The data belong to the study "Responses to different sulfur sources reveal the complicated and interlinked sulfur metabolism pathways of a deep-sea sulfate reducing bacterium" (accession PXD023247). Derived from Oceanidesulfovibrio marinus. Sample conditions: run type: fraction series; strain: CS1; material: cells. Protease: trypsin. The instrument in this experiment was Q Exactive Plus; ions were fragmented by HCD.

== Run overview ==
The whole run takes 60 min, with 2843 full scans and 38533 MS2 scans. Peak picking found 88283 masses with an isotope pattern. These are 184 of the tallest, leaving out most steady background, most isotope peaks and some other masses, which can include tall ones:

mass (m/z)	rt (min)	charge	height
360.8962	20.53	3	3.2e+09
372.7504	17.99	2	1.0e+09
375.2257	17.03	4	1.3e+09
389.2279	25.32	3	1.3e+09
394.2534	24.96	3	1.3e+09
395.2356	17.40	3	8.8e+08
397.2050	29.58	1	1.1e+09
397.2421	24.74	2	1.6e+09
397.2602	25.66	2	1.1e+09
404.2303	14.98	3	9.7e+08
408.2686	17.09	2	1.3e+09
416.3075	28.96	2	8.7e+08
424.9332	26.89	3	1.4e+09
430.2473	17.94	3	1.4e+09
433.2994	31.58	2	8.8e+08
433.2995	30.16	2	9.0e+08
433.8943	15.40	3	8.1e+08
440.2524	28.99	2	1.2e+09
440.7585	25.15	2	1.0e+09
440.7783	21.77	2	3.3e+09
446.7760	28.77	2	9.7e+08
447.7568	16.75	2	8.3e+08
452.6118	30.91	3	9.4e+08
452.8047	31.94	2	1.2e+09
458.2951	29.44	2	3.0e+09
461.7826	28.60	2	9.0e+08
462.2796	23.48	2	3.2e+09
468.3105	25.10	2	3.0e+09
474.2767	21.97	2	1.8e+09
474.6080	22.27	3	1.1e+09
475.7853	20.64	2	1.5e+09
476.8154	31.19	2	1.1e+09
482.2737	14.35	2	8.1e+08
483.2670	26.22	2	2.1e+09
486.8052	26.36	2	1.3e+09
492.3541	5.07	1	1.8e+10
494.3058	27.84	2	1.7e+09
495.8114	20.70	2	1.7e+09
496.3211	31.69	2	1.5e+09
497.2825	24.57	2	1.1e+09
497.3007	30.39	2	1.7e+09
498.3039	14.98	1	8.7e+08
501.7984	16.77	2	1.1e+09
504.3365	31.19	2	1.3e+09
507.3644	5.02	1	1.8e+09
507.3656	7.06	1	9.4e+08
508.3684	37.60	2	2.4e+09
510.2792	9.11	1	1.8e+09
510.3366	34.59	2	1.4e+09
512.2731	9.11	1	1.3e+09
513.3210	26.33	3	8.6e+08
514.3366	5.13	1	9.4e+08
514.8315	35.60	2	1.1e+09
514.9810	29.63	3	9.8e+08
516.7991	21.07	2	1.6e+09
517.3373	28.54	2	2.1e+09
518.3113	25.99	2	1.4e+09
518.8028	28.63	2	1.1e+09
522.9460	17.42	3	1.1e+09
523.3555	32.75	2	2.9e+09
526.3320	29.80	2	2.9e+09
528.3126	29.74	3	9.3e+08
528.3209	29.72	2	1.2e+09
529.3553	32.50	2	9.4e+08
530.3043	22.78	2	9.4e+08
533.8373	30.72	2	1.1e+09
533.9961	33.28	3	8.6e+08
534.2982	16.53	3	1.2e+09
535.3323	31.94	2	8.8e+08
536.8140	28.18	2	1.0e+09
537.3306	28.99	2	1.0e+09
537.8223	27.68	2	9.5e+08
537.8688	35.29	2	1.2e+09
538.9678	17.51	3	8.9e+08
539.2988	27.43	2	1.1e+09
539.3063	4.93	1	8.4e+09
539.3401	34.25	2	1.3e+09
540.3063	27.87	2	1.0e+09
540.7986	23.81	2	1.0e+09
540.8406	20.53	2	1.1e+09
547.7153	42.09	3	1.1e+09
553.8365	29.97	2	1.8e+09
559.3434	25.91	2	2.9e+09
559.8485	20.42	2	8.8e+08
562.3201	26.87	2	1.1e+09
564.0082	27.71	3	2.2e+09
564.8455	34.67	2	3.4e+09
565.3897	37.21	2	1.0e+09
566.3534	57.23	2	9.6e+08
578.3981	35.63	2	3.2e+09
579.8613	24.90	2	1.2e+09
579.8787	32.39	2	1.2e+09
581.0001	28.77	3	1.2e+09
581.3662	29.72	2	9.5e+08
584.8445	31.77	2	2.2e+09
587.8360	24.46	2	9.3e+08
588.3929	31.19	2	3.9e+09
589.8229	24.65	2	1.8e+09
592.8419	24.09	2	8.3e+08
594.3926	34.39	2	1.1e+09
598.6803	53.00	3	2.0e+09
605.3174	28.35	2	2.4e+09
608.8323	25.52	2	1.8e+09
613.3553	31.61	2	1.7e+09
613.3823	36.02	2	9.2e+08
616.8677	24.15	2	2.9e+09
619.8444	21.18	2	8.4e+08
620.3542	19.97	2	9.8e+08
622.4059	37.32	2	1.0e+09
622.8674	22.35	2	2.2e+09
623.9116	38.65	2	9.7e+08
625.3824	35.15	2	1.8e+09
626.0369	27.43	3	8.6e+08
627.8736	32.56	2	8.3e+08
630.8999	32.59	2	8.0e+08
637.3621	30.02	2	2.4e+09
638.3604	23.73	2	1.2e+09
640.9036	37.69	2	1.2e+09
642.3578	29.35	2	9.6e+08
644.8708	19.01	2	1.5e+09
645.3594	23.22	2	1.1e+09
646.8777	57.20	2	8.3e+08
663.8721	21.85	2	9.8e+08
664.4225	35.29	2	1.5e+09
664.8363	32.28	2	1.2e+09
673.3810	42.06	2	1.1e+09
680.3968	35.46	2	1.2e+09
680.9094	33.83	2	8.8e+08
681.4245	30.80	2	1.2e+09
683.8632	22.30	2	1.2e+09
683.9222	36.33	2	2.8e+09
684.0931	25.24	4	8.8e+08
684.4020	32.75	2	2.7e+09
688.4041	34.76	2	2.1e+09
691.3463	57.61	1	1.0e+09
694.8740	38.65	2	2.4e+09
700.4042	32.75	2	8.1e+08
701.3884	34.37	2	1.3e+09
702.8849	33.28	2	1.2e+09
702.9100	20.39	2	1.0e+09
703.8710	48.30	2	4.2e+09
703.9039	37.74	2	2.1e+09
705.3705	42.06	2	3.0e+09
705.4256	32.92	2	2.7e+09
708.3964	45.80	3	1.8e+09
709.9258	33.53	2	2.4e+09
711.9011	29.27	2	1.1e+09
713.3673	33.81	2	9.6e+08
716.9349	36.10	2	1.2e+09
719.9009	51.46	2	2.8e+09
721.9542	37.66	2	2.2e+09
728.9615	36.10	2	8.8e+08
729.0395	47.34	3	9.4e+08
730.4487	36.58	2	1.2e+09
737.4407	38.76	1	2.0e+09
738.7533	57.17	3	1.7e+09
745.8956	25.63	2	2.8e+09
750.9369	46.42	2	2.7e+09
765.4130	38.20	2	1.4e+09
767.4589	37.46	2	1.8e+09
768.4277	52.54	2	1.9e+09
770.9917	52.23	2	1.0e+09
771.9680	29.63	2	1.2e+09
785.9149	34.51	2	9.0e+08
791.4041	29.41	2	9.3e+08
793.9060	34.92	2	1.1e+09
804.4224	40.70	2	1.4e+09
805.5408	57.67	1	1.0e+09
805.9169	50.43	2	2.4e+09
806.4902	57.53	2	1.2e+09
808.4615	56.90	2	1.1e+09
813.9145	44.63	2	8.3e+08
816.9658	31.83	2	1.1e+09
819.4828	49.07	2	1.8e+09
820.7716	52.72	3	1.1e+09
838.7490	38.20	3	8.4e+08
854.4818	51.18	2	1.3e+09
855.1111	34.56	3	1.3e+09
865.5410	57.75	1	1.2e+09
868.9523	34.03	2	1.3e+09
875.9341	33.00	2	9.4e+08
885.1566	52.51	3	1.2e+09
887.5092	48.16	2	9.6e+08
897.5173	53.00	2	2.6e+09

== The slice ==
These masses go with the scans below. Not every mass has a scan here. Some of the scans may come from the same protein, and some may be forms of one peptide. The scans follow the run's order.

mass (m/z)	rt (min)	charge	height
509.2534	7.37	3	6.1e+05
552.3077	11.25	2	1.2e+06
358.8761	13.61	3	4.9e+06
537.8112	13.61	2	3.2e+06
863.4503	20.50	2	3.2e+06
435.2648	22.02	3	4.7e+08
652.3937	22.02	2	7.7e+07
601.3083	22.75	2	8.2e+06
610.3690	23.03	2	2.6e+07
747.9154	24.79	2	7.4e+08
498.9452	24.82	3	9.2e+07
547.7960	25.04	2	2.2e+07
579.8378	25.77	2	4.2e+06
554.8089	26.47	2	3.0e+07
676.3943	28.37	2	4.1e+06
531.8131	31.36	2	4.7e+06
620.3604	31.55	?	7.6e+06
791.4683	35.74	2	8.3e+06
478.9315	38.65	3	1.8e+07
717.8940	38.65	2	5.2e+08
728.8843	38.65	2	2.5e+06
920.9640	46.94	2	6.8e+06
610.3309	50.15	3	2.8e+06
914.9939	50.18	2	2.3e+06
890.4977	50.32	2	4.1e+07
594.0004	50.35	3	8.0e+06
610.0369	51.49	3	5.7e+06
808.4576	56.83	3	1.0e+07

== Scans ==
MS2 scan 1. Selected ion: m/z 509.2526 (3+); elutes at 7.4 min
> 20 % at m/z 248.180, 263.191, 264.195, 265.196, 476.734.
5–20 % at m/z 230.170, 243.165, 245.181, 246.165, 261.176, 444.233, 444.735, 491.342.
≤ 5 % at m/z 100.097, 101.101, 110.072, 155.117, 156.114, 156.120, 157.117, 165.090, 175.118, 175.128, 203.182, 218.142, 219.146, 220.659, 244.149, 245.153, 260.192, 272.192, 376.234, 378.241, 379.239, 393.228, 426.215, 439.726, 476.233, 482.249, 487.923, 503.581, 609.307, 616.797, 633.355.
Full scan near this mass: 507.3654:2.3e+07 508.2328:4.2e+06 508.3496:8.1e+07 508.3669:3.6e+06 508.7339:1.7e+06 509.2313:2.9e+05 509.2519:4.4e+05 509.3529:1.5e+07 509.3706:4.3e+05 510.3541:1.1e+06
Labelled peaks: no assignments
Candidate: no reliable match

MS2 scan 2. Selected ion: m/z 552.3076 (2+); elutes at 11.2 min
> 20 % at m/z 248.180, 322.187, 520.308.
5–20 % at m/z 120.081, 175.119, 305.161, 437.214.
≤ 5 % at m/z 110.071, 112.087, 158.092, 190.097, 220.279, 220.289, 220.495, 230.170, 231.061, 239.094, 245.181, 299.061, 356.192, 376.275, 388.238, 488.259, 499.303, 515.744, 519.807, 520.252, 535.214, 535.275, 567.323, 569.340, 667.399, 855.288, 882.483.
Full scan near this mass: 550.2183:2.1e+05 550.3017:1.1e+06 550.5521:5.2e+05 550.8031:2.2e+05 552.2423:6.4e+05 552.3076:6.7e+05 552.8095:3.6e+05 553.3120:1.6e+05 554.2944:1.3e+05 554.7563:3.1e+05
Labelled peaks: 175.12 is y1 +R, 569.34 is y5, 388.24 is b2 +[TMT6plex]-SA, 535.28 is b3 +M[Oxidation], 158.09 is y1-NH3, 356.19 is y3-NH3, 667.40 is b5-CH4SO, 520.31 is precursor-CH4SO^2+, 112.09 is immonium R-NH3, 230.17 is cleaved tag
Candidate: [TMT6plex]-SAM[Oxidation]PVPTR
Confidence in the match: highly likely, 90%
Protein: Outer membrane protein beta-barrel domain-containing protein (DQK91_00425, A0A6P1ZMB0)

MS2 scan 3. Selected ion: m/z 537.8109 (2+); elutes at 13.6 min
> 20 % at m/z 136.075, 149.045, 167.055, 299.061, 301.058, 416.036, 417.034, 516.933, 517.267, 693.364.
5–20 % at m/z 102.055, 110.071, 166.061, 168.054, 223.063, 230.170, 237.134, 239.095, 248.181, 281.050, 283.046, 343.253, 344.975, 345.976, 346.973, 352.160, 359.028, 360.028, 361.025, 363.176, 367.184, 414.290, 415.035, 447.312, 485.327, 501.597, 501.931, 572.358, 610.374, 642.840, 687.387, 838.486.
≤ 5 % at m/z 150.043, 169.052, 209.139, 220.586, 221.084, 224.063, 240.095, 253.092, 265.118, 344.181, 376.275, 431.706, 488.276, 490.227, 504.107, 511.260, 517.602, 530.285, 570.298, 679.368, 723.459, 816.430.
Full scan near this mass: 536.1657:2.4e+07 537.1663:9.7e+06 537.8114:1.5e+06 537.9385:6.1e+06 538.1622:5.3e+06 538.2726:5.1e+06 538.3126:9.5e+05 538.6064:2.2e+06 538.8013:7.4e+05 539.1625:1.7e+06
Labelled peaks: 376.28 is y1 +K[TMT6plex], 447.31 is y2 +A, 610.37 is y3 +Y, 723.46 is y4 +L, 838.49 is y5 +D, 488.28 is y6^2+ +H, 237.13 is b2 +VH, 352.16 is b3 +D, 209.14 is a2, 110.07 is immonium H, 136.08 is immonium Y, 230.17 is cleaved tag
Candidate: VHDLYAK[TMT6plex]
Confidence in the match: highly likely, 90%
Protein: Uncharacterized protein (DQK91_14095, A0A6P1ZE46)

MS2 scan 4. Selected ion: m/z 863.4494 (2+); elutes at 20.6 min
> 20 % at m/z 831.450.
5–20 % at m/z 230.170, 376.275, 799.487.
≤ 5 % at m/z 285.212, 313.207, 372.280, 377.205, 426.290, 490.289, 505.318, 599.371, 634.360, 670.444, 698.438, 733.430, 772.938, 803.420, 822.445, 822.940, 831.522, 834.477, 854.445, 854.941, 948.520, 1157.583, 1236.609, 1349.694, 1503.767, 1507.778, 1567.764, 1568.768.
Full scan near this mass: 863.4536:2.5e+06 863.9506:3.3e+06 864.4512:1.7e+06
Labelled peaks: 376.28 is y1 +K[TMT6plex], 505.32 is y2 +E, 634.36 is y3 +E, 733.43 is y4 +V, 834.48 is y5 +T, 948.52 is y6 +N, 1236.61 is y8 +C[Carbamidomethyl]Q, 1349.69 is y9 +I, 377.21 is b1 +[TMT6plex]-M[Oxidation], 490.29 is b2 +I, 426.29 is b2-CH4SO, 1157.58 is b8-CH4SO, 831.45 is precursor-CH4SO^2+, 854.45 is precursor-H2O^2+, 854.94 is precursor-NH3^2+, 230.17 is cleaved tag
Candidate: [TMT6plex]-M[Oxidation]IC[Carbamidomethyl]QNTVEEK[TMT6plex]
Confidence in the match: almost certain, 99%
Protein: ATP-dependent helicase (DQK91_13335, A0A6P1ZEV6)

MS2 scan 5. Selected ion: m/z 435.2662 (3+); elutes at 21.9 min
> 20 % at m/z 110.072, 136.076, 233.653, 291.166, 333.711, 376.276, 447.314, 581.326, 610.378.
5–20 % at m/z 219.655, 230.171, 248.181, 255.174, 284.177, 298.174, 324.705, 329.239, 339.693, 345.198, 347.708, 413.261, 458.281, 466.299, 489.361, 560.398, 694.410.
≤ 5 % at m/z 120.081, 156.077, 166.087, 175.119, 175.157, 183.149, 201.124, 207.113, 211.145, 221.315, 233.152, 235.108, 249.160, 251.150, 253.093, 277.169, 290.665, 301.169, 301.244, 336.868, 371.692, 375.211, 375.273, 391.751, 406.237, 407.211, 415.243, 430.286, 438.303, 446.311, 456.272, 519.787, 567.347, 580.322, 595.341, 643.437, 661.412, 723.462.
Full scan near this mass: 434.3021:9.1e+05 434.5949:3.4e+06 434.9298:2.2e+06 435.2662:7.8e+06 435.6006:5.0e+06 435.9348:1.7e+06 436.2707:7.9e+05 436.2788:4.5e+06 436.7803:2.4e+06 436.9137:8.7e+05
Compared with scan 3, this peptide measures about 229.17 Da heavier. The peaks in common include scan 3's y1, y2, y3 and y4. Shifted by that mass: that scan's b2 to 466.30, b3 to 581.33.
Labelled peaks: 376.28 is y1 +K[TMT6plex], 447.31 is y2 +A, 610.38 is y3 +Y, 723.46 is y4 +L, 329.24 is b1 +[TMT6plex]-V, 466.30 is b2 +H, 233.65 is b2^2+, 581.33 is b3 +D, 291.17 is b3^2+, 694.41 is b4 +L, 347.71 is b4^2+, 430.29 is y2-NH3, 301.24 is a1, 438.30 is a2, 207.11 is internal YA-CO, 235.11 is internal YA, 253.09 is internal HD, 110.07 is immonium H, 136.08 is immonium Y, 230.17 is cleaved tag
Candidate: [TMT6plex]-VHDLYAK[TMT6plex]
Confidence in the match: almost certain, 99%
Protein: Uncharacterized protein (DQK91_14095, A0A6P1ZE46)

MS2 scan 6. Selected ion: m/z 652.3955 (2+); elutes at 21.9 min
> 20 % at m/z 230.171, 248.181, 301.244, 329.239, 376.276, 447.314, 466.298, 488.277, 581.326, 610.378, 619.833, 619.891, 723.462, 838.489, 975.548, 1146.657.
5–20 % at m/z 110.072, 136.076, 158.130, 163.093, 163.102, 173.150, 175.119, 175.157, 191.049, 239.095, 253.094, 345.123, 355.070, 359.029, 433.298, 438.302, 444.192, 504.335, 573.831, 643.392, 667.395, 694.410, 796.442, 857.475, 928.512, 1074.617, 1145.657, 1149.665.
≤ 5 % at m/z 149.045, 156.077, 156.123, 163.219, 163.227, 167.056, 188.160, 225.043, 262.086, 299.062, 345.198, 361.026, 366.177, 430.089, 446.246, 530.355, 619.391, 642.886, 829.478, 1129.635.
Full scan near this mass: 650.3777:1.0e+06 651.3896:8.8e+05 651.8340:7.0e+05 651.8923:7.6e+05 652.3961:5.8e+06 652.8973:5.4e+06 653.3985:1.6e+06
Same neutral mass as scan 5, at another charge and at about the same time. Shared peaks include that scan's b1, b2, b3, b4, y1, y2, y3 and y4.
Labelled peaks: 376.28 is y1 +K[TMT6plex], 447.31 is y2 +A, 610.38 is y3 +Y, 723.46 is y4 +L, 838.49 is y5 +D, 975.55 is y6 +H, 488.28 is y6^2+, 329.24 is b1 +[TMT6plex]-V, 466.30 is b2 +H, 581.33 is b3 +D, 694.41 is b4 +L, 857.48 is b5 +Y, 928.51 is b6 +A, 301.24 is a1, 438.30 is a2, 829.48 is a5, 643.39 is precursor-H2O^2+, 253.09 is internal HD, 366.18 is internal HDL, 110.07 is immonium H, 136.08 is immonium Y, 230.17 is cleaved tag
Candidate: [TMT6plex]-VHDLYAK[TMT6plex]
Confidence in the match: almost certain, 99%
Protein: Uncharacterized protein (DQK91_14095, A0A6P1ZE46)

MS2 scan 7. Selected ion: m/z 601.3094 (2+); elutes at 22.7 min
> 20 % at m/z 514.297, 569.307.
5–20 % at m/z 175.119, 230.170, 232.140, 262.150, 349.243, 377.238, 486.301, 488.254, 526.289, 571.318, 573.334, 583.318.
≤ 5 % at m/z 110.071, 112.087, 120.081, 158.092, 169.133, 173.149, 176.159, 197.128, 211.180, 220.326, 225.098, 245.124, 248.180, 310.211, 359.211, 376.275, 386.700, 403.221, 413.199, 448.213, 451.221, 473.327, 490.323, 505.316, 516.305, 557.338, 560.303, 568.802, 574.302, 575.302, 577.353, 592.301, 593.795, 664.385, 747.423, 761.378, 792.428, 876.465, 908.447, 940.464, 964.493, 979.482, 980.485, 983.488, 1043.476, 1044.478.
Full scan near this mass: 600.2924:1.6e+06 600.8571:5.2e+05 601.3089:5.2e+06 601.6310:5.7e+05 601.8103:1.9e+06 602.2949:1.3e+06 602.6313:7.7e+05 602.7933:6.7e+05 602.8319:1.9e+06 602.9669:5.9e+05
Labelled peaks: 175.12 is y1 +R, 262.15 is y2 +S, 377.24 is b1 +[TMT6plex]-F, 490.32 is b2 +L, 577.35 is b3 +S, 664.39 is b4 +S, 940.46 is b6 +M[Oxidation]E, 158.09 is y1-NH3, 245.12 is y2-NH3, 761.38 is y7-CH4SO, 747.42 is b5-CH4SO, 876.47 is b6-CH4SO, 349.24 is a1, 569.31 is precursor-CH4SO^2+, 592.30 is precursor-H2O^2+, 112.09 is immonium R-NH3, 120.08 is immonium F, 230.17 is cleaved tag
Candidate: [TMT6plex]-FLSSM[Oxidation]ESR
Confidence in the match: almost certain, 99%
Protein: ATP-dependent helicase (DQK91_13335, A0A6P1ZEV6)

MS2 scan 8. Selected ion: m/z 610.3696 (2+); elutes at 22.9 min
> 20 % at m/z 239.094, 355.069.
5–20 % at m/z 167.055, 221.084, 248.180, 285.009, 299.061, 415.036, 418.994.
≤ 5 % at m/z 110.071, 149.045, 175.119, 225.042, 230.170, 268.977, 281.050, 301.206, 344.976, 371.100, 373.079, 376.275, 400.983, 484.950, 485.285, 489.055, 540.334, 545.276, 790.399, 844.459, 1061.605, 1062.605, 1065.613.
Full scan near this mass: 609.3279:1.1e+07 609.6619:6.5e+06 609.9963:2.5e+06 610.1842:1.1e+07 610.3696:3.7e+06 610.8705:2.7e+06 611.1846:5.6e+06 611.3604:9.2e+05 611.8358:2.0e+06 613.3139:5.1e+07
Labelled peaks: no assignments
Candidate: not identified

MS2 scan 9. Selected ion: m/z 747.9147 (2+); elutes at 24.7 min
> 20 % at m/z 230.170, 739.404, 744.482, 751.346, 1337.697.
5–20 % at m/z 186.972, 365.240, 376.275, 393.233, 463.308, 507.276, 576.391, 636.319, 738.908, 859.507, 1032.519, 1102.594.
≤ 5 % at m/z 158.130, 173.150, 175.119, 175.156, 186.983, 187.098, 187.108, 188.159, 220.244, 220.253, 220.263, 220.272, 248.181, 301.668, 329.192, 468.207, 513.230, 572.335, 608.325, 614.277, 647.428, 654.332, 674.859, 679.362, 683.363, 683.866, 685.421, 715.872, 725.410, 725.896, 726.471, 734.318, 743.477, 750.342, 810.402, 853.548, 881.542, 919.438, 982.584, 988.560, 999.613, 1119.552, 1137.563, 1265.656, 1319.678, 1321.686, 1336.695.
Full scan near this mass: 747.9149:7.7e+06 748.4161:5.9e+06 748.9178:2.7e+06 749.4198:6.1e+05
Labelled peaks: 376.28 is y1 +K[TMT6plex], 463.31 is y2 +S, 576.39 is y3 +L, 647.43 is y4 +A, 744.48 is y5 +P, 859.51 is y6 +D, 988.56 is y7 +E, 1102.59 is y8 +N, 393.23 is b1 +[TMT6plex]-Y, 507.28 is b2 +N, 636.32 is b3 +E, 751.35 is b4 +D, 919.44 is b6 +PA, 1032.52 is b7 +L, 1119.55 is b8 +S, 726.47 is y5-H2O, 734.32 is b4-NH3, 365.24 is a1, 608.33 is a3, 738.91 is precursor-H2O^2+, 739.40 is precursor-NH3^2+, 230.17 is cleaved tag
Candidate: [TMT6plex]-YNEDPALSK[TMT6plex]
Confidence in the match: almost certain, 99%
Protein: Uncharacterized protein (DQK91_14095, A0A6P1ZE46)

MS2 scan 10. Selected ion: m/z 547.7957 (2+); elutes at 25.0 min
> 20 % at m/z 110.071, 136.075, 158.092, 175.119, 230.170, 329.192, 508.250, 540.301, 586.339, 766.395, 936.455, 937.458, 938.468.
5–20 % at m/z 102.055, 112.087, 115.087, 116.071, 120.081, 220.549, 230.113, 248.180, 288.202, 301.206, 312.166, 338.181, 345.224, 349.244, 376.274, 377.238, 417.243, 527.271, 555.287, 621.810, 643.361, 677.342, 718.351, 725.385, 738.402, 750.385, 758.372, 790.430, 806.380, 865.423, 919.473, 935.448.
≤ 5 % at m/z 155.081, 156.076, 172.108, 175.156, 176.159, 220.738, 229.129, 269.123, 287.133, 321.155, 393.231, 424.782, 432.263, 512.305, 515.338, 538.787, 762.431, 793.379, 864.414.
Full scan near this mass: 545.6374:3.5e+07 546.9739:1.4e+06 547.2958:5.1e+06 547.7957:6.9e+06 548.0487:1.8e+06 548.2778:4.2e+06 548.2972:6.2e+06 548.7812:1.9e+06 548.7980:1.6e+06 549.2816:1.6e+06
Labelled peaks: 175.12 is y1 +R, 329.19 is y3 +PG, 555.29 is y5 +PE, 718.35 is y6 +Y, 377.24 is b1 +[TMT6plex]-F, 540.30 is b2 +Y, 766.40 is b4 +PE, 158.09 is y1-NH3, 312.17 is y3-NH3, 349.24 is a1, 512.31 is a2, 738.40 is a4, 538.79 is precursor-H2O^2+, 155.08 is internal PG, 102.06 is immonium E, 112.09 is immonium R-NH3, 120.08 is immonium F, 136.08 is immonium Y, 230.17 is cleaved tag
Candidate: [TMT6plex]-FYPEPGR
Confidence in the match: more likely than not, 80%
Protein: ATP-dependent helicase (DQK91_13335, A0A6P1ZEV6), if the peptide is right

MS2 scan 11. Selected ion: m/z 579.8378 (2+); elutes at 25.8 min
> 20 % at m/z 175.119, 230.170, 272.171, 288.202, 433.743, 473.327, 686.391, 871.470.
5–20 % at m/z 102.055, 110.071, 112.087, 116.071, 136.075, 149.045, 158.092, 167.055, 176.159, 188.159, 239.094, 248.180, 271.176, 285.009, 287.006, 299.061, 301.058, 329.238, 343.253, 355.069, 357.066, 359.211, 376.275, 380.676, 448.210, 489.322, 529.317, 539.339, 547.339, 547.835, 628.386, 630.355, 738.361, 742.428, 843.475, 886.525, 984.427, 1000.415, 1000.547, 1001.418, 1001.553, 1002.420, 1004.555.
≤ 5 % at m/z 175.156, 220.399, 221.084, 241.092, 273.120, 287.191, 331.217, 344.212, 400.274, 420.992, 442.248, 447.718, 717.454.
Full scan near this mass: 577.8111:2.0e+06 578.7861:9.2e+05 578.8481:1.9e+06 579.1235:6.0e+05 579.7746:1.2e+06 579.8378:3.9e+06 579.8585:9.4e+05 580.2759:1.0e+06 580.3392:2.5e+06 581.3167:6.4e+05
Labelled peaks: 175.12 is y1 +R, 288.20 is y2 +I, 630.36 is y5 +VNE, 287.19 is b1 +[TMT6plex]-G, 400.27 is b2 +I, 529.32 is b3 +E, 628.39 is b4 +V, 742.43 is b5 +N, 871.47 is b6 +E, 158.09 is y1-NH3, 271.18 is y2-NH3, 843.48 is a6, 102.06 is immonium E, 112.09 is immonium R-NH3, 230.17 is cleaved tag
Candidate: [TMT6plex]-GIEVNEIR
Confidence in the match: almost certain, 99%
Protein: Small ribosomal subunit protein uS3 (rpsC, A0A6P1ZF95)

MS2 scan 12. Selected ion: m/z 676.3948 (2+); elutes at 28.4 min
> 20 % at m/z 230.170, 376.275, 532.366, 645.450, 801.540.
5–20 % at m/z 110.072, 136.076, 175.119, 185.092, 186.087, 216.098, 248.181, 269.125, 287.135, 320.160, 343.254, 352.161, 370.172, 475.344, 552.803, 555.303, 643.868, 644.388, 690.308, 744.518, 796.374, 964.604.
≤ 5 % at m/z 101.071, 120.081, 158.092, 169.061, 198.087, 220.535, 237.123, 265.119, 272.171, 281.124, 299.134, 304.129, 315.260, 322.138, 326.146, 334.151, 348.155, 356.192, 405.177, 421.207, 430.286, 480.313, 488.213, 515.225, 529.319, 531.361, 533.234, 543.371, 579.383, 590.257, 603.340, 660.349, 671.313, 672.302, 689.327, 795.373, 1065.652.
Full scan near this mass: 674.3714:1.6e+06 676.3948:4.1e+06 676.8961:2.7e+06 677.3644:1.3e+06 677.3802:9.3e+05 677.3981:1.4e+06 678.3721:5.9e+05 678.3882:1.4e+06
Labelled peaks: 376.28 is y1 +K[TMT6plex], 475.34 is y2 +V, 532.37 is y3 +G, 645.45 is y4 +I, 744.52 is y5 +V, 801.54 is y6 +G, 964.60 is y7 +Y, 1065.65 is y8 +T, 186.09 is b2 +AN, 287.14 is b3 +T, 169.06 is b2-NH3, 269.13 is b3-H2O, 370.17 is b4-H2O, 533.23 is b5-H2O, 590.26 is b6-H2O, 689.33 is b7-H2O, 690.31 is b7-NH3, 158.09 is a2, 198.09 is internal NT-H2O, 216.10 is internal NT, 237.12 is internal TY-CO, 265.12 is internal TY, 304.13 is internal TYG-H2O, 320.16 is internal YGV, 322.14 is internal TYG, 421.21 is internal TYGV, 136.08 is immonium Y, 230.17 is cleaved tag
Candidate: ANTTYGVIGVK[TMT6plex]
Confidence in the match: almost certain, 99%
Protein: Small ribosomal subunit protein uS3 (rpsC, A0A6P1ZF95)

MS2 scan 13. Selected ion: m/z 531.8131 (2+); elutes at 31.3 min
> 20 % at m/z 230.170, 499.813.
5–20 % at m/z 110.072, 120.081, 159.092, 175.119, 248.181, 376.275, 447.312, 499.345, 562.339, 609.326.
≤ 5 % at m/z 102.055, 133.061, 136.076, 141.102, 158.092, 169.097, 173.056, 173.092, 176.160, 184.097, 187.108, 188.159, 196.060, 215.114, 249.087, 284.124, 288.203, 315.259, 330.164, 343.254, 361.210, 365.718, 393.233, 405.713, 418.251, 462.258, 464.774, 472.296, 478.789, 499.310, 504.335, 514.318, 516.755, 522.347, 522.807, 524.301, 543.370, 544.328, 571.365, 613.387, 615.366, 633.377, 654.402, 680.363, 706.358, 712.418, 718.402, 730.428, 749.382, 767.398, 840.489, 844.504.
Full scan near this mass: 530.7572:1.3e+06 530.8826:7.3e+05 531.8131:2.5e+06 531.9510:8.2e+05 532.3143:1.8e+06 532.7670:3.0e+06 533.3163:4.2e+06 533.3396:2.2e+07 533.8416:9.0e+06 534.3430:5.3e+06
Labelled peaks: 175.12 is y1 +R, 343.25 is b1 +[TMT6plex]-L, 472.30 is b2 +E, 571.37 is b3 +V, 718.40 is b4 +M[Oxidation], 158.09 is y1-NH3, 215.11 is y2-NH3, 654.40 is b4-CH4SO, 315.26 is a1, 543.37 is a3, 499.81 is precursor-CH4SO^2+, 522.81 is precursor-H2O^2+, 102.06 is immonium E, 230.17 is cleaved tag
Candidate: [TMT6plex]-LEVM[Oxidation]LGR
Confidence in the match: highly likely, 85%
Protein: ATP-dependent helicase (DQK91_13335, A0A6P1ZEV6)

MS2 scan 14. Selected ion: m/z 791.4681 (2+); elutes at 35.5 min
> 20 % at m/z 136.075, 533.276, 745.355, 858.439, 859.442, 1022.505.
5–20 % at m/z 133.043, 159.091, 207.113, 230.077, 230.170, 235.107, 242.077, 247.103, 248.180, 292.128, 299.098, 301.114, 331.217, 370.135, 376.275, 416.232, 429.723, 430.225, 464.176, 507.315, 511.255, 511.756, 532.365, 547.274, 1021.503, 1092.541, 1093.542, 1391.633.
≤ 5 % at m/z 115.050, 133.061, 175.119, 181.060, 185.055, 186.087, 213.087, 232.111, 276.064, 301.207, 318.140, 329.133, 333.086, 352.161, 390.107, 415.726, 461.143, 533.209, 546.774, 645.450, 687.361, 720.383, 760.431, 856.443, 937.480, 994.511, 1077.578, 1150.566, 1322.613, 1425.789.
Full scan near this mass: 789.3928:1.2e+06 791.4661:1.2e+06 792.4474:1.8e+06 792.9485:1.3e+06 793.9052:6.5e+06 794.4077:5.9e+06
Labelled peaks: no assignments
Candidate: unassigned

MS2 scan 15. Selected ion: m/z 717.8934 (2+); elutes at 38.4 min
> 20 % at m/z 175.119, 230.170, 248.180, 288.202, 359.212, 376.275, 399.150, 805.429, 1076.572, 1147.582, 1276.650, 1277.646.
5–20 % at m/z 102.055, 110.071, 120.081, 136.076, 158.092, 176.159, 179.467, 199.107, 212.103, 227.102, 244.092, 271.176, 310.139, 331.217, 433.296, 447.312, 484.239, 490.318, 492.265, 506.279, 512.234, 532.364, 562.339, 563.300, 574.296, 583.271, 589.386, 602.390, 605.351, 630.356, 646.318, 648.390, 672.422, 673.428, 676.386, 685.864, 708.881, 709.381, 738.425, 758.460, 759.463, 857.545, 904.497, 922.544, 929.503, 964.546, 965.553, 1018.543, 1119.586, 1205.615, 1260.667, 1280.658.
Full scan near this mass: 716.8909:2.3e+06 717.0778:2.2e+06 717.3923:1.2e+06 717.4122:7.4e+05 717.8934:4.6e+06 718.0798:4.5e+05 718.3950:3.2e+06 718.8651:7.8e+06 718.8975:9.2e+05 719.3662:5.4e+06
Compared with scan 11, the neutral mass is about 276.11 Da heavier. The peaks in common include scan 11's y1, y2 and y5. Moved by the same mass: that scan's b1 to 563.30 (b3 here), b2 to 676.39 (b4 here), b3 to 805.43 (b5 here), b4 to 904.50 (b6 here), b5 to 1018.54 (b7 here).
Labelled peaks: 175.12 is y1 +R, 288.20 is y2 +I, 630.36 is y5 +VNE, 929.50 is y8 +GIE, 1076.57 is y9 +F, 359.21 is b1 +[TMT6plex]-E, 506.28 is b2 +F, 563.30 is b3 +G, 676.39 is b4 +I, 805.43 is b5 +E, 904.50 is b6 +V, 1018.54 is b7 +N, 1147.58 is b8 +E, 1260.67 is b9 +I, 158.09 is y1-NH3, 271.18 is y2-NH3, 331.22 is a1, 648.39 is a4, 1119.59 is a8, 708.88 is precursor-H2O^2+, 709.38 is precursor-NH3^2+, 244.09 is internal NE, 102.06 is immonium E, 120.08 is immonium F, 230.17 is cleaved tag
Candidate: [TMT6plex]-EFGIEVNEIR
Confidence in the match: almost certain, 99%
Protein: Small ribosomal subunit protein uS3 (rpsC, A0A6P1ZF95)

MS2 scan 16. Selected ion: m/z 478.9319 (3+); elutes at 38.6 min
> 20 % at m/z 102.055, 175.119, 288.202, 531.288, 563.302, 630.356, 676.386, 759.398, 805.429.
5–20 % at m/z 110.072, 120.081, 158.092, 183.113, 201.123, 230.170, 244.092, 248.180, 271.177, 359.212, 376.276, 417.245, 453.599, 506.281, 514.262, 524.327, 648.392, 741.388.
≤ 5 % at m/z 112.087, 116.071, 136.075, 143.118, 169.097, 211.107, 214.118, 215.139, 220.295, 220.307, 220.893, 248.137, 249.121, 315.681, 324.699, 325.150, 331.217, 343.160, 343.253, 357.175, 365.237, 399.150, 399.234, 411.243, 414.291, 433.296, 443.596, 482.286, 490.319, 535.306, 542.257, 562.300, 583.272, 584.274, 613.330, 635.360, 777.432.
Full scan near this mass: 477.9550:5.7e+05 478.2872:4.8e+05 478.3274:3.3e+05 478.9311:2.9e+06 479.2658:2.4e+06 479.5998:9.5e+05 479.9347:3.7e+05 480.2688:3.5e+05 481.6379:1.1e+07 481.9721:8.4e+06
Same neutral mass as scan 15, at another charge and at about the same time. Recurring here: scan 15's b1, b2, b3, b4, b5, y1, y2 and y5.
Labelled peaks: 175.12 is y1 +R, 288.20 is y2 +I, 417.25 is y3 +E, 531.29 is y4 +N, 630.36 is y5 +V, 315.68 is y5^2+, 759.40 is y6 +E, 359.21 is b1 +[TMT6plex]-E, 506.28 is b2 +F, 563.30 is b3 +G, 676.39 is b4 +I, 805.43 is b5 +E, 158.09 is y1-NH3, 271.18 is y2-NH3, 399.23 is y3-H2O, 514.26 is y4-NH3, 613.33 is y5-NH3, 741.39 is y6-H2O, 331.22 is a1, 535.31 is a3, 648.39 is a4, 777.43 is a5, 214.12 is internal VN, 244.09 is internal NE, 325.15 is internal EVN-H2O, 343.16 is internal EVN, 357.18 is internal NEI, 102.06 is immonium E, 112.09 is immonium R-NH3, 120.08 is immonium F, 230.17 is cleaved tag
Candidate: [TMT6plex]-EFGIEVNEIR
Confidence in the match: almost certain, 99%
Protein: Small ribosomal subunit protein uS3 (rpsC, A0A6P1ZF95)

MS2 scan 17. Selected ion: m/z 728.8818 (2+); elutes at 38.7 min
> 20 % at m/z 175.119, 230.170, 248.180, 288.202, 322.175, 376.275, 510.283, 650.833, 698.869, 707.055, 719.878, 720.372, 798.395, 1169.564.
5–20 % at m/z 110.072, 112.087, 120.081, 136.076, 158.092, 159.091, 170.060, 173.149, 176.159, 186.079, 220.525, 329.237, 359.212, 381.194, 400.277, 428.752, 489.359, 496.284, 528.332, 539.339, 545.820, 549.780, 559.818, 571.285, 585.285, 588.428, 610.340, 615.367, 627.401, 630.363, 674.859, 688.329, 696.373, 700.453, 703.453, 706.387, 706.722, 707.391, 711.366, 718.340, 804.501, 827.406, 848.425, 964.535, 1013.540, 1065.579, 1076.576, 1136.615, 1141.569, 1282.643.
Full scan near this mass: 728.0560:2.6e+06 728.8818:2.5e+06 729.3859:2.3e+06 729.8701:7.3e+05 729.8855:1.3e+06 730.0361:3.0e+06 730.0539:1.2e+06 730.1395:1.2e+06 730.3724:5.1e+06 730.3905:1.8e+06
Against scan 16, the neutral mass is about 21.98 Da heavier. The peaks in common include that scan's y1, y2 and y5. Moved by the same mass: scan 16's b1 to 381.19, b3 to 585.29, b5 to 827.41.
Labelled peaks: 175.12 is y1 +R, 288.20 is y2 +I, 630.36 is y5 +VNE, 1076.58 is y9, 381.19 is b1 +[TMT6plex]-E[Cation:Na], 585.29 is b3 +FG, 827.41 is b5 +IE, 1169.56 is b8 +VNE, 1282.64 is b9 +I, 158.09 is y1-NH3, 1141.57 is a8, 719.88 is precursor-H2O^2+, 720.37 is precursor-NH3^2+, 112.09 is immonium R-NH3, 120.08 is immonium F, 230.17 is cleaved tag
Candidate: [TMT6plex]-EFGIEVNEIR and a sodium ion in place of a proton (+21.982 Da), position not fixed by the fragments
Confidence in the match: highly likely, 90%
Protein: Small ribosomal subunit protein uS3 (rpsC, A0A6P1ZF95)

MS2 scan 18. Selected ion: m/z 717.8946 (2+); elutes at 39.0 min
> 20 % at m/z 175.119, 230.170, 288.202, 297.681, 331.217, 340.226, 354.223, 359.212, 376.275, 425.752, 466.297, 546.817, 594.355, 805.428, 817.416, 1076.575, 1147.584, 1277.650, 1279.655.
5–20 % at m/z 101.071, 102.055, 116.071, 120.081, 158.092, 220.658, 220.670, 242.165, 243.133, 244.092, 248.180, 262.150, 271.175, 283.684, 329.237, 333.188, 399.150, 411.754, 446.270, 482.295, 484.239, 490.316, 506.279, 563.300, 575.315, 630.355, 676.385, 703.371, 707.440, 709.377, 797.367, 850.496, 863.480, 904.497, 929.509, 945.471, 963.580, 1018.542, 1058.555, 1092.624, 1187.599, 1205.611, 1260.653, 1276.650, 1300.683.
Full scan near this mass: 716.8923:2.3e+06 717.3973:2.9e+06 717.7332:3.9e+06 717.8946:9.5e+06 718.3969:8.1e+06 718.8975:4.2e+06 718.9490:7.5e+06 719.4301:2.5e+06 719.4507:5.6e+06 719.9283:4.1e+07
Same neutral mass as scan 16, at another charge and at about the same time. The peaks in common include that scan's b1, b2, b3, b4, b5, y1, y2 and y5.
Labelled peaks: 175.12 is y1 +R, 288.20 is y2 +I, 630.36 is y5 +VNE, 929.51 is y8 +GIE, 1076.58 is y9 +F, 359.21 is b1 +[TMT6plex]-E, 506.28 is b2 +F, 563.30 is b3 +G, 676.39 is b4 +I, 805.43 is b5 +E, 904.50 is b6 +V, 1018.54 is b7 +N, 1147.58 is b8 +E, 1260.65 is b9 +I, 158.09 is y1-NH3, 271.18 is y2-NH3, 1058.56 is y9-H2O, 331.22 is a1, 709.38 is precursor-NH3^2+, 102.06 is immonium E, 120.08 is immonium F, 230.17 is cleaved tag
Candidate: [TMT6plex]-EFGIEVNEIR
Confidence in the match: almost certain, 99%
Protein: Small ribosomal subunit protein uS3 (rpsC, A0A6P1ZF95)

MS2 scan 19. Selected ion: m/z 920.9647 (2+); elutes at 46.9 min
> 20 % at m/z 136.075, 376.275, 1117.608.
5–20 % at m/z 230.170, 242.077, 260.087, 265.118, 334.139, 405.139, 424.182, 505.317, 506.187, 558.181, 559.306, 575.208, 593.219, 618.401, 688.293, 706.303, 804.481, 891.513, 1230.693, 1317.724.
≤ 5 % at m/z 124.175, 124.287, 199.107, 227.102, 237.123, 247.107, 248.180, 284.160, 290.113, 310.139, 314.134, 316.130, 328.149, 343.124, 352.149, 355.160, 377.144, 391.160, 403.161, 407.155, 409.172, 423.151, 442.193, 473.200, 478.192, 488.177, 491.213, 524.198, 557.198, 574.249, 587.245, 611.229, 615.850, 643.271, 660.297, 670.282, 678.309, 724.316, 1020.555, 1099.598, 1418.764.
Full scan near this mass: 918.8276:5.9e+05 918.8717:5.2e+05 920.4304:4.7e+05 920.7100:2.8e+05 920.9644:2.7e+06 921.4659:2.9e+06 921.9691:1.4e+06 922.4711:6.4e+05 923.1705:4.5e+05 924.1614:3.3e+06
Labelled peaks: 376.28 is y1 +K[TMT6plex], 505.32 is y2 +E, 618.40 is y3 +L, 804.48 is y4 +W, 891.51 is y5 +S, 1020.56 is y6 +E, 1117.61 is y7 +P, 559.31 is y7^2+, 1230.69 is y8 +L, 615.85 is y8^2+, 1317.72 is y9 +S, 1418.76 is y10 +T, 260.09 is b3 +DGS, 423.15 is b4 +Y, 524.20 is b5 +T, 611.23 is b6 +S, 724.32 is b7 +L, 1099.60 is y7-H2O, 242.08 is b3-H2O, 405.14 is b4-H2O, 506.19 is b5-H2O, 593.22 is b6-H2O, 706.30 is b7-H2O, 199.11 is internal PE-CO, 227.10 is internal PE, 237.12 is internal YT-CO, 247.11 is internal YT-H2O, 265.12 is internal YT, 314.13 is internal PES, 334.14 is internal SYT-H2O, 352.15 is internal SYT, 403.16 is internal ESW, 409.17 is internal GSYT, 136.08 is immonium Y, 230.17 is cleaved tag
Candidate: DGSYTSLPESWLEK[TMT6plex]
Confidence in the match: almost certain, 99%
Protein: ATP-dependent helicase (DQK91_13335, A0A6P1ZEV6)

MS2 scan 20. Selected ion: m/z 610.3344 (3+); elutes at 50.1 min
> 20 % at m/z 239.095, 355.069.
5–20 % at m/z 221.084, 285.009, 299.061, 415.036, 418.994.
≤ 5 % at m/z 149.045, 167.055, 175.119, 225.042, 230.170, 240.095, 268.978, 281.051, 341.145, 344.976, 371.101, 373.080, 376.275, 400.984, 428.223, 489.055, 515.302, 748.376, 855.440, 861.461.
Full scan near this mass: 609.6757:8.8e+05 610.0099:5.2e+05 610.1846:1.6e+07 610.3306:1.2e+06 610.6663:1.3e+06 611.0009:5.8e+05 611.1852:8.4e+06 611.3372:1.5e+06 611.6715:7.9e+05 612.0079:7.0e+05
Labelled peaks: 175.12 is y1 +R, 748.38 is y6, 861.46 is y7 +L, 515.30 is b3 +[TMT6plex]-VDA, 855.44 is b6 +PQD, 230.17 is cleaved tag
Candidate: [TMT6plex]-VDAPQDILSQLNMR
Confidence in the match: highly likely, 90%
Protein: GAF domain-containing protein (E8L03_14325, A0ABX6NII2)

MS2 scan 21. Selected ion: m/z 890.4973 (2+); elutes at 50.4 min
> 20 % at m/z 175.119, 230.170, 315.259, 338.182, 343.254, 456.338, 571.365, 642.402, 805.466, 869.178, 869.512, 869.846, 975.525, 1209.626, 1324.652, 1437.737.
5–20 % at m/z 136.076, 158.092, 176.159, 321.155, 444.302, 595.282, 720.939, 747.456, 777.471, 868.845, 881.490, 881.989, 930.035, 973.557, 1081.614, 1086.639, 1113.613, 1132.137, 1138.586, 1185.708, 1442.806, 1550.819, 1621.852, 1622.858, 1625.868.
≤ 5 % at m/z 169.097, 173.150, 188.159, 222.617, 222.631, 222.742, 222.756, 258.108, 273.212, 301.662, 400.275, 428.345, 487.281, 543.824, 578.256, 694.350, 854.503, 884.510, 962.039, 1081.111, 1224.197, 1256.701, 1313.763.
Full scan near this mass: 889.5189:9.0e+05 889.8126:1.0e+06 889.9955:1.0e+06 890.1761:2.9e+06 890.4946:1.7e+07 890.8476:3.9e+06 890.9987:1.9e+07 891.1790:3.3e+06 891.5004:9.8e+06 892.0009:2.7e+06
Labelled peaks: 175.12 is y1 +R, 338.18 is y2 +Y, 595.28 is y4 +QE, 694.35 is y5 +V, 975.53 is y8 +PAL, 1138.59 is y9 +Y, 1209.63 is y10 +A, 1324.65 is y11 +D, 1437.74 is y12 +L, 343.25 is b1 +[TMT6plex]-L, 456.34 is b2 +L, 571.37 is b3 +D, 642.40 is b4 +A, 805.47 is b5 +Y, 973.56 is b7 +PA, 1086.64 is b8 +L, 1185.71 is b9 +V, 1313.76 is b10 +Q, 1442.81 is b11 +E, 158.09 is y1-NH3, 321.16 is y2-NH3, 578.26 is y4-NH3, 884.51 is b6-H2O, 315.26 is a1, 428.35 is a2, 777.47 is a5, 881.49 is precursor-H2O^2+, 881.99 is precursor-NH3^2+, 169.10 is internal PA, 258.11 is internal QE, 136.08 is immonium Y, 230.17 is cleaved tag
Candidate: [TMT6plex]-LLDAYPALVQEYR
Confidence in the match: almost certain, 99%
Protein: ATP-dependent helicase (DQK91_13335, A0A6P1ZEV6)

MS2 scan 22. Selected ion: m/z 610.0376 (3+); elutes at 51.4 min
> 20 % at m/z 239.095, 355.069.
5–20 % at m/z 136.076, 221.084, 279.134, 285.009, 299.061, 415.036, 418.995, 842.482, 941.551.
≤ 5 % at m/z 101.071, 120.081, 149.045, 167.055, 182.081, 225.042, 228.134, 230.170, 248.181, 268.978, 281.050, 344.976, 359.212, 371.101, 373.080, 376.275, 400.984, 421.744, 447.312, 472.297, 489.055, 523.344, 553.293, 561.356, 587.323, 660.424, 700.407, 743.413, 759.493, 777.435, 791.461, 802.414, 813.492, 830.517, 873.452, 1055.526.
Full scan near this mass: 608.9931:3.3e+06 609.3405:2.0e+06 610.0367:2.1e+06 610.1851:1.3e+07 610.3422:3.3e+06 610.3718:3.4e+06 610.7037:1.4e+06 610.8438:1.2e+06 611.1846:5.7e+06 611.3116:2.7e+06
Labelled peaks: 376.28 is y1 +K[TMT6plex], 447.31 is y2 +A, 561.36 is y3 +N, 660.42 is y4 +V, 759.49 is y5 +V, 743.41 is b5, 842.48 is b6 +V, 941.55 is b7 +V, 101.07 is immonium Q, 230.17 is cleaved tag
Candidate: [TMT6plex]-DDLLGVVQVVNAK[TMT6plex]
Confidence in the match: highly likely, 90%
Protein: GAF domain-containing protein (E8L03_14325, A0ABX6NII2)

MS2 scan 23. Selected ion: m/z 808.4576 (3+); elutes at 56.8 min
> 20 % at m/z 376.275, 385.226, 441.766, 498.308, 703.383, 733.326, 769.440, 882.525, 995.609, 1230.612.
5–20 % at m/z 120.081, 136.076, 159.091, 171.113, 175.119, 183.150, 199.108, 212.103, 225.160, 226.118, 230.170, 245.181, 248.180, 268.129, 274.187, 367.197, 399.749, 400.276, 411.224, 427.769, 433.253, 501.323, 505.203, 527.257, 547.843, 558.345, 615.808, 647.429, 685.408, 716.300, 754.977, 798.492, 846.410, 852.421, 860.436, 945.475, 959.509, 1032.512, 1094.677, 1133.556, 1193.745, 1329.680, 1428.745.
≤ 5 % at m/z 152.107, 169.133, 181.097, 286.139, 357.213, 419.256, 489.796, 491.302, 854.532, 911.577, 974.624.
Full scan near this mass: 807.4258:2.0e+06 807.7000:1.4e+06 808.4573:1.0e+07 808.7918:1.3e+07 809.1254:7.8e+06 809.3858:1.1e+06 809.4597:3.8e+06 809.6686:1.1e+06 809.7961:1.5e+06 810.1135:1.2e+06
Labelled peaks: 175.12 is y1 +R, 733.33 is y5, 846.41 is y6 +L, 945.48 is y7 +V, 1032.51 is y8 +S, 1133.56 is y9 +T, 1230.61 is y10 +P, 615.81 is y10^2+, 1329.68 is y11 +V, 1428.75 is y12 +V, 400.28 is b2 +[TMT6plex]-GI, 501.32 is b3 +T, 558.35 is b4 +G, 769.44 is b6 +PN, 882.53 is b7 +L, 995.61 is b8 +I, 1094.68 is b9 +V, 1193.75 is b10 +V, 505.20 is y3-NH3, 716.30 is y5-NH3, 854.53 is a7, 171.11 is internal PT-CO, 181.10 is internal PT-H2O, 199.11 is internal PT, 212.10 is internal PN, 268.13 is internal PTS-H2O, 286.14 is internal PTS, 159.09 is immonium W, 230.17 is cleaved tag
Candidate: [TMT6plex]-GITGPNLIVVPTSVLPNW[Dioxidation]ER
Confidence in the match: highly likely, 85%
Protein: ATP-dependent helicase (DQK91_13335, A0A6P1ZEV6)

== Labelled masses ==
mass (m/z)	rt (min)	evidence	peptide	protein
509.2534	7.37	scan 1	unknown	-
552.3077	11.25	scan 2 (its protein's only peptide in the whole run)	[TMT6plex]-SAM[Oxidation]PVPTR	Outer membrane protein beta-barrel domain-containing protein (A0A6P1ZMB0) (rests on one peptide)
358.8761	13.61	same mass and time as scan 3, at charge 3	VHDLYAK[TMT6plex]	Uncharacterized protein (A0A6P1ZE46)
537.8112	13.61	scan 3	VHDLYAK[TMT6plex]	Uncharacterized protein (A0A6P1ZE46)
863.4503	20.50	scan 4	[TMT6plex]-M[Oxidation]IC[Carbamidomethyl]QNTVEEK[TMT6plex]	ATP-dependent helicase (A0A6P1ZEV6)
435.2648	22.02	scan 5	[TMT6plex]-VHDLYAK[TMT6plex]	Uncharacterized protein (A0A6P1ZE46)
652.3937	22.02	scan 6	[TMT6plex]-VHDLYAK[TMT6plex]	Uncharacterized protein (A0A6P1ZE46)
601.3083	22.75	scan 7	[TMT6plex]-FLSSM[Oxidation]ESR	ATP-dependent helicase (A0A6P1ZEV6)
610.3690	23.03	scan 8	unknown	-
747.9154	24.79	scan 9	[TMT6plex]-YNEDPALSK[TMT6plex]	Uncharacterized protein (A0A6P1ZE46)
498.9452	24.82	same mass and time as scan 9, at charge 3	[TMT6plex]-YNEDPALSK[TMT6plex]	Uncharacterized protein (A0A6P1ZE46)
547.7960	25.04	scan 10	[TMT6plex]-FYPEPGR (uncertain)	ATP-dependent helicase (A0A6P1ZEV6), if the peptide is right
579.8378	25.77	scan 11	[TMT6plex]-GIEVNEIR	rpsC
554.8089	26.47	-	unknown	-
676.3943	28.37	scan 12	ANTTYGVIGVK[TMT6plex]	rpsC
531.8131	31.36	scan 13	[TMT6plex]-LEVM[Oxidation]LGR	ATP-dependent helicase (A0A6P1ZEV6)
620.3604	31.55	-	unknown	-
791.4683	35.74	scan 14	unknown	-
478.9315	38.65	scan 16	[TMT6plex]-EFGIEVNEIR	rpsC
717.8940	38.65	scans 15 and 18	[TMT6plex]-EFGIEVNEIR	rpsC
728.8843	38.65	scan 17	[TMT6plex]-EFGIEVNEIR + a sodium ion in place of a proton (+21.982 Da) (site open)	rpsC
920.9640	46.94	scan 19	DGSYTSLPESWLEK[TMT6plex]	ATP-dependent helicase (A0A6P1ZEV6)
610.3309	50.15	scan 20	[TMT6plex]-VDAPQDILSQLNMR	GAF domain-containing protein (A0ABX6NII2)
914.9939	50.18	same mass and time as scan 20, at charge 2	[TMT6plex]-VDAPQDILSQLNMR	GAF domain-containing protein (A0ABX6NII2)
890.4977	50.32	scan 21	[TMT6plex]-LLDAYPALVQEYR	ATP-dependent helicase (A0A6P1ZEV6)
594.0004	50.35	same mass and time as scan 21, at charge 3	[TMT6plex]-LLDAYPALVQEYR	ATP-dependent helicase (A0A6P1ZEV6)
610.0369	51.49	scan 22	[TMT6plex]-DDLLGVVQVVNAK[TMT6plex]	GAF domain-containing protein (A0ABX6NII2)
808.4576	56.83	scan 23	[TMT6plex]-GITGPNLIVVPTSVLPNW[Dioxidation]ER	ATP-dependent helicase (A0A6P1ZEV6)

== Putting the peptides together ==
- Scans 3, 5, 6 and 9: 2 peptides of Uncharacterized protein (DQK91_14095, A0A6P1ZE46). These scans cover residues 67-75 and 84-90 of its 96 residues.
- Scans 4, 7, 13, 19, 21 and 23: 6 peptides of ATP-dependent helicase (DQK91_13335, A0A6P1ZEV6). These scans cover residues 101-108, 261-267, 447-459, 524-537, 653-672 and 1024-1033 of its 1069 residues. Scan 10 may belong here too.
- Scans 11, 12, 15, 16, 17 and 18: 3 peptides of Small ribosomal subunit protein uS3 (rpsC, A0A6P1ZF95). These scans cover residues 97-106 and 188-198 of its 213 residues.
- Scans 20 and 22: 2 peptides of GAF domain-containing protein (E8L03_14325, A0ABX6NII2). These scans cover residues 139-151 and 274-287 of its 426 residues.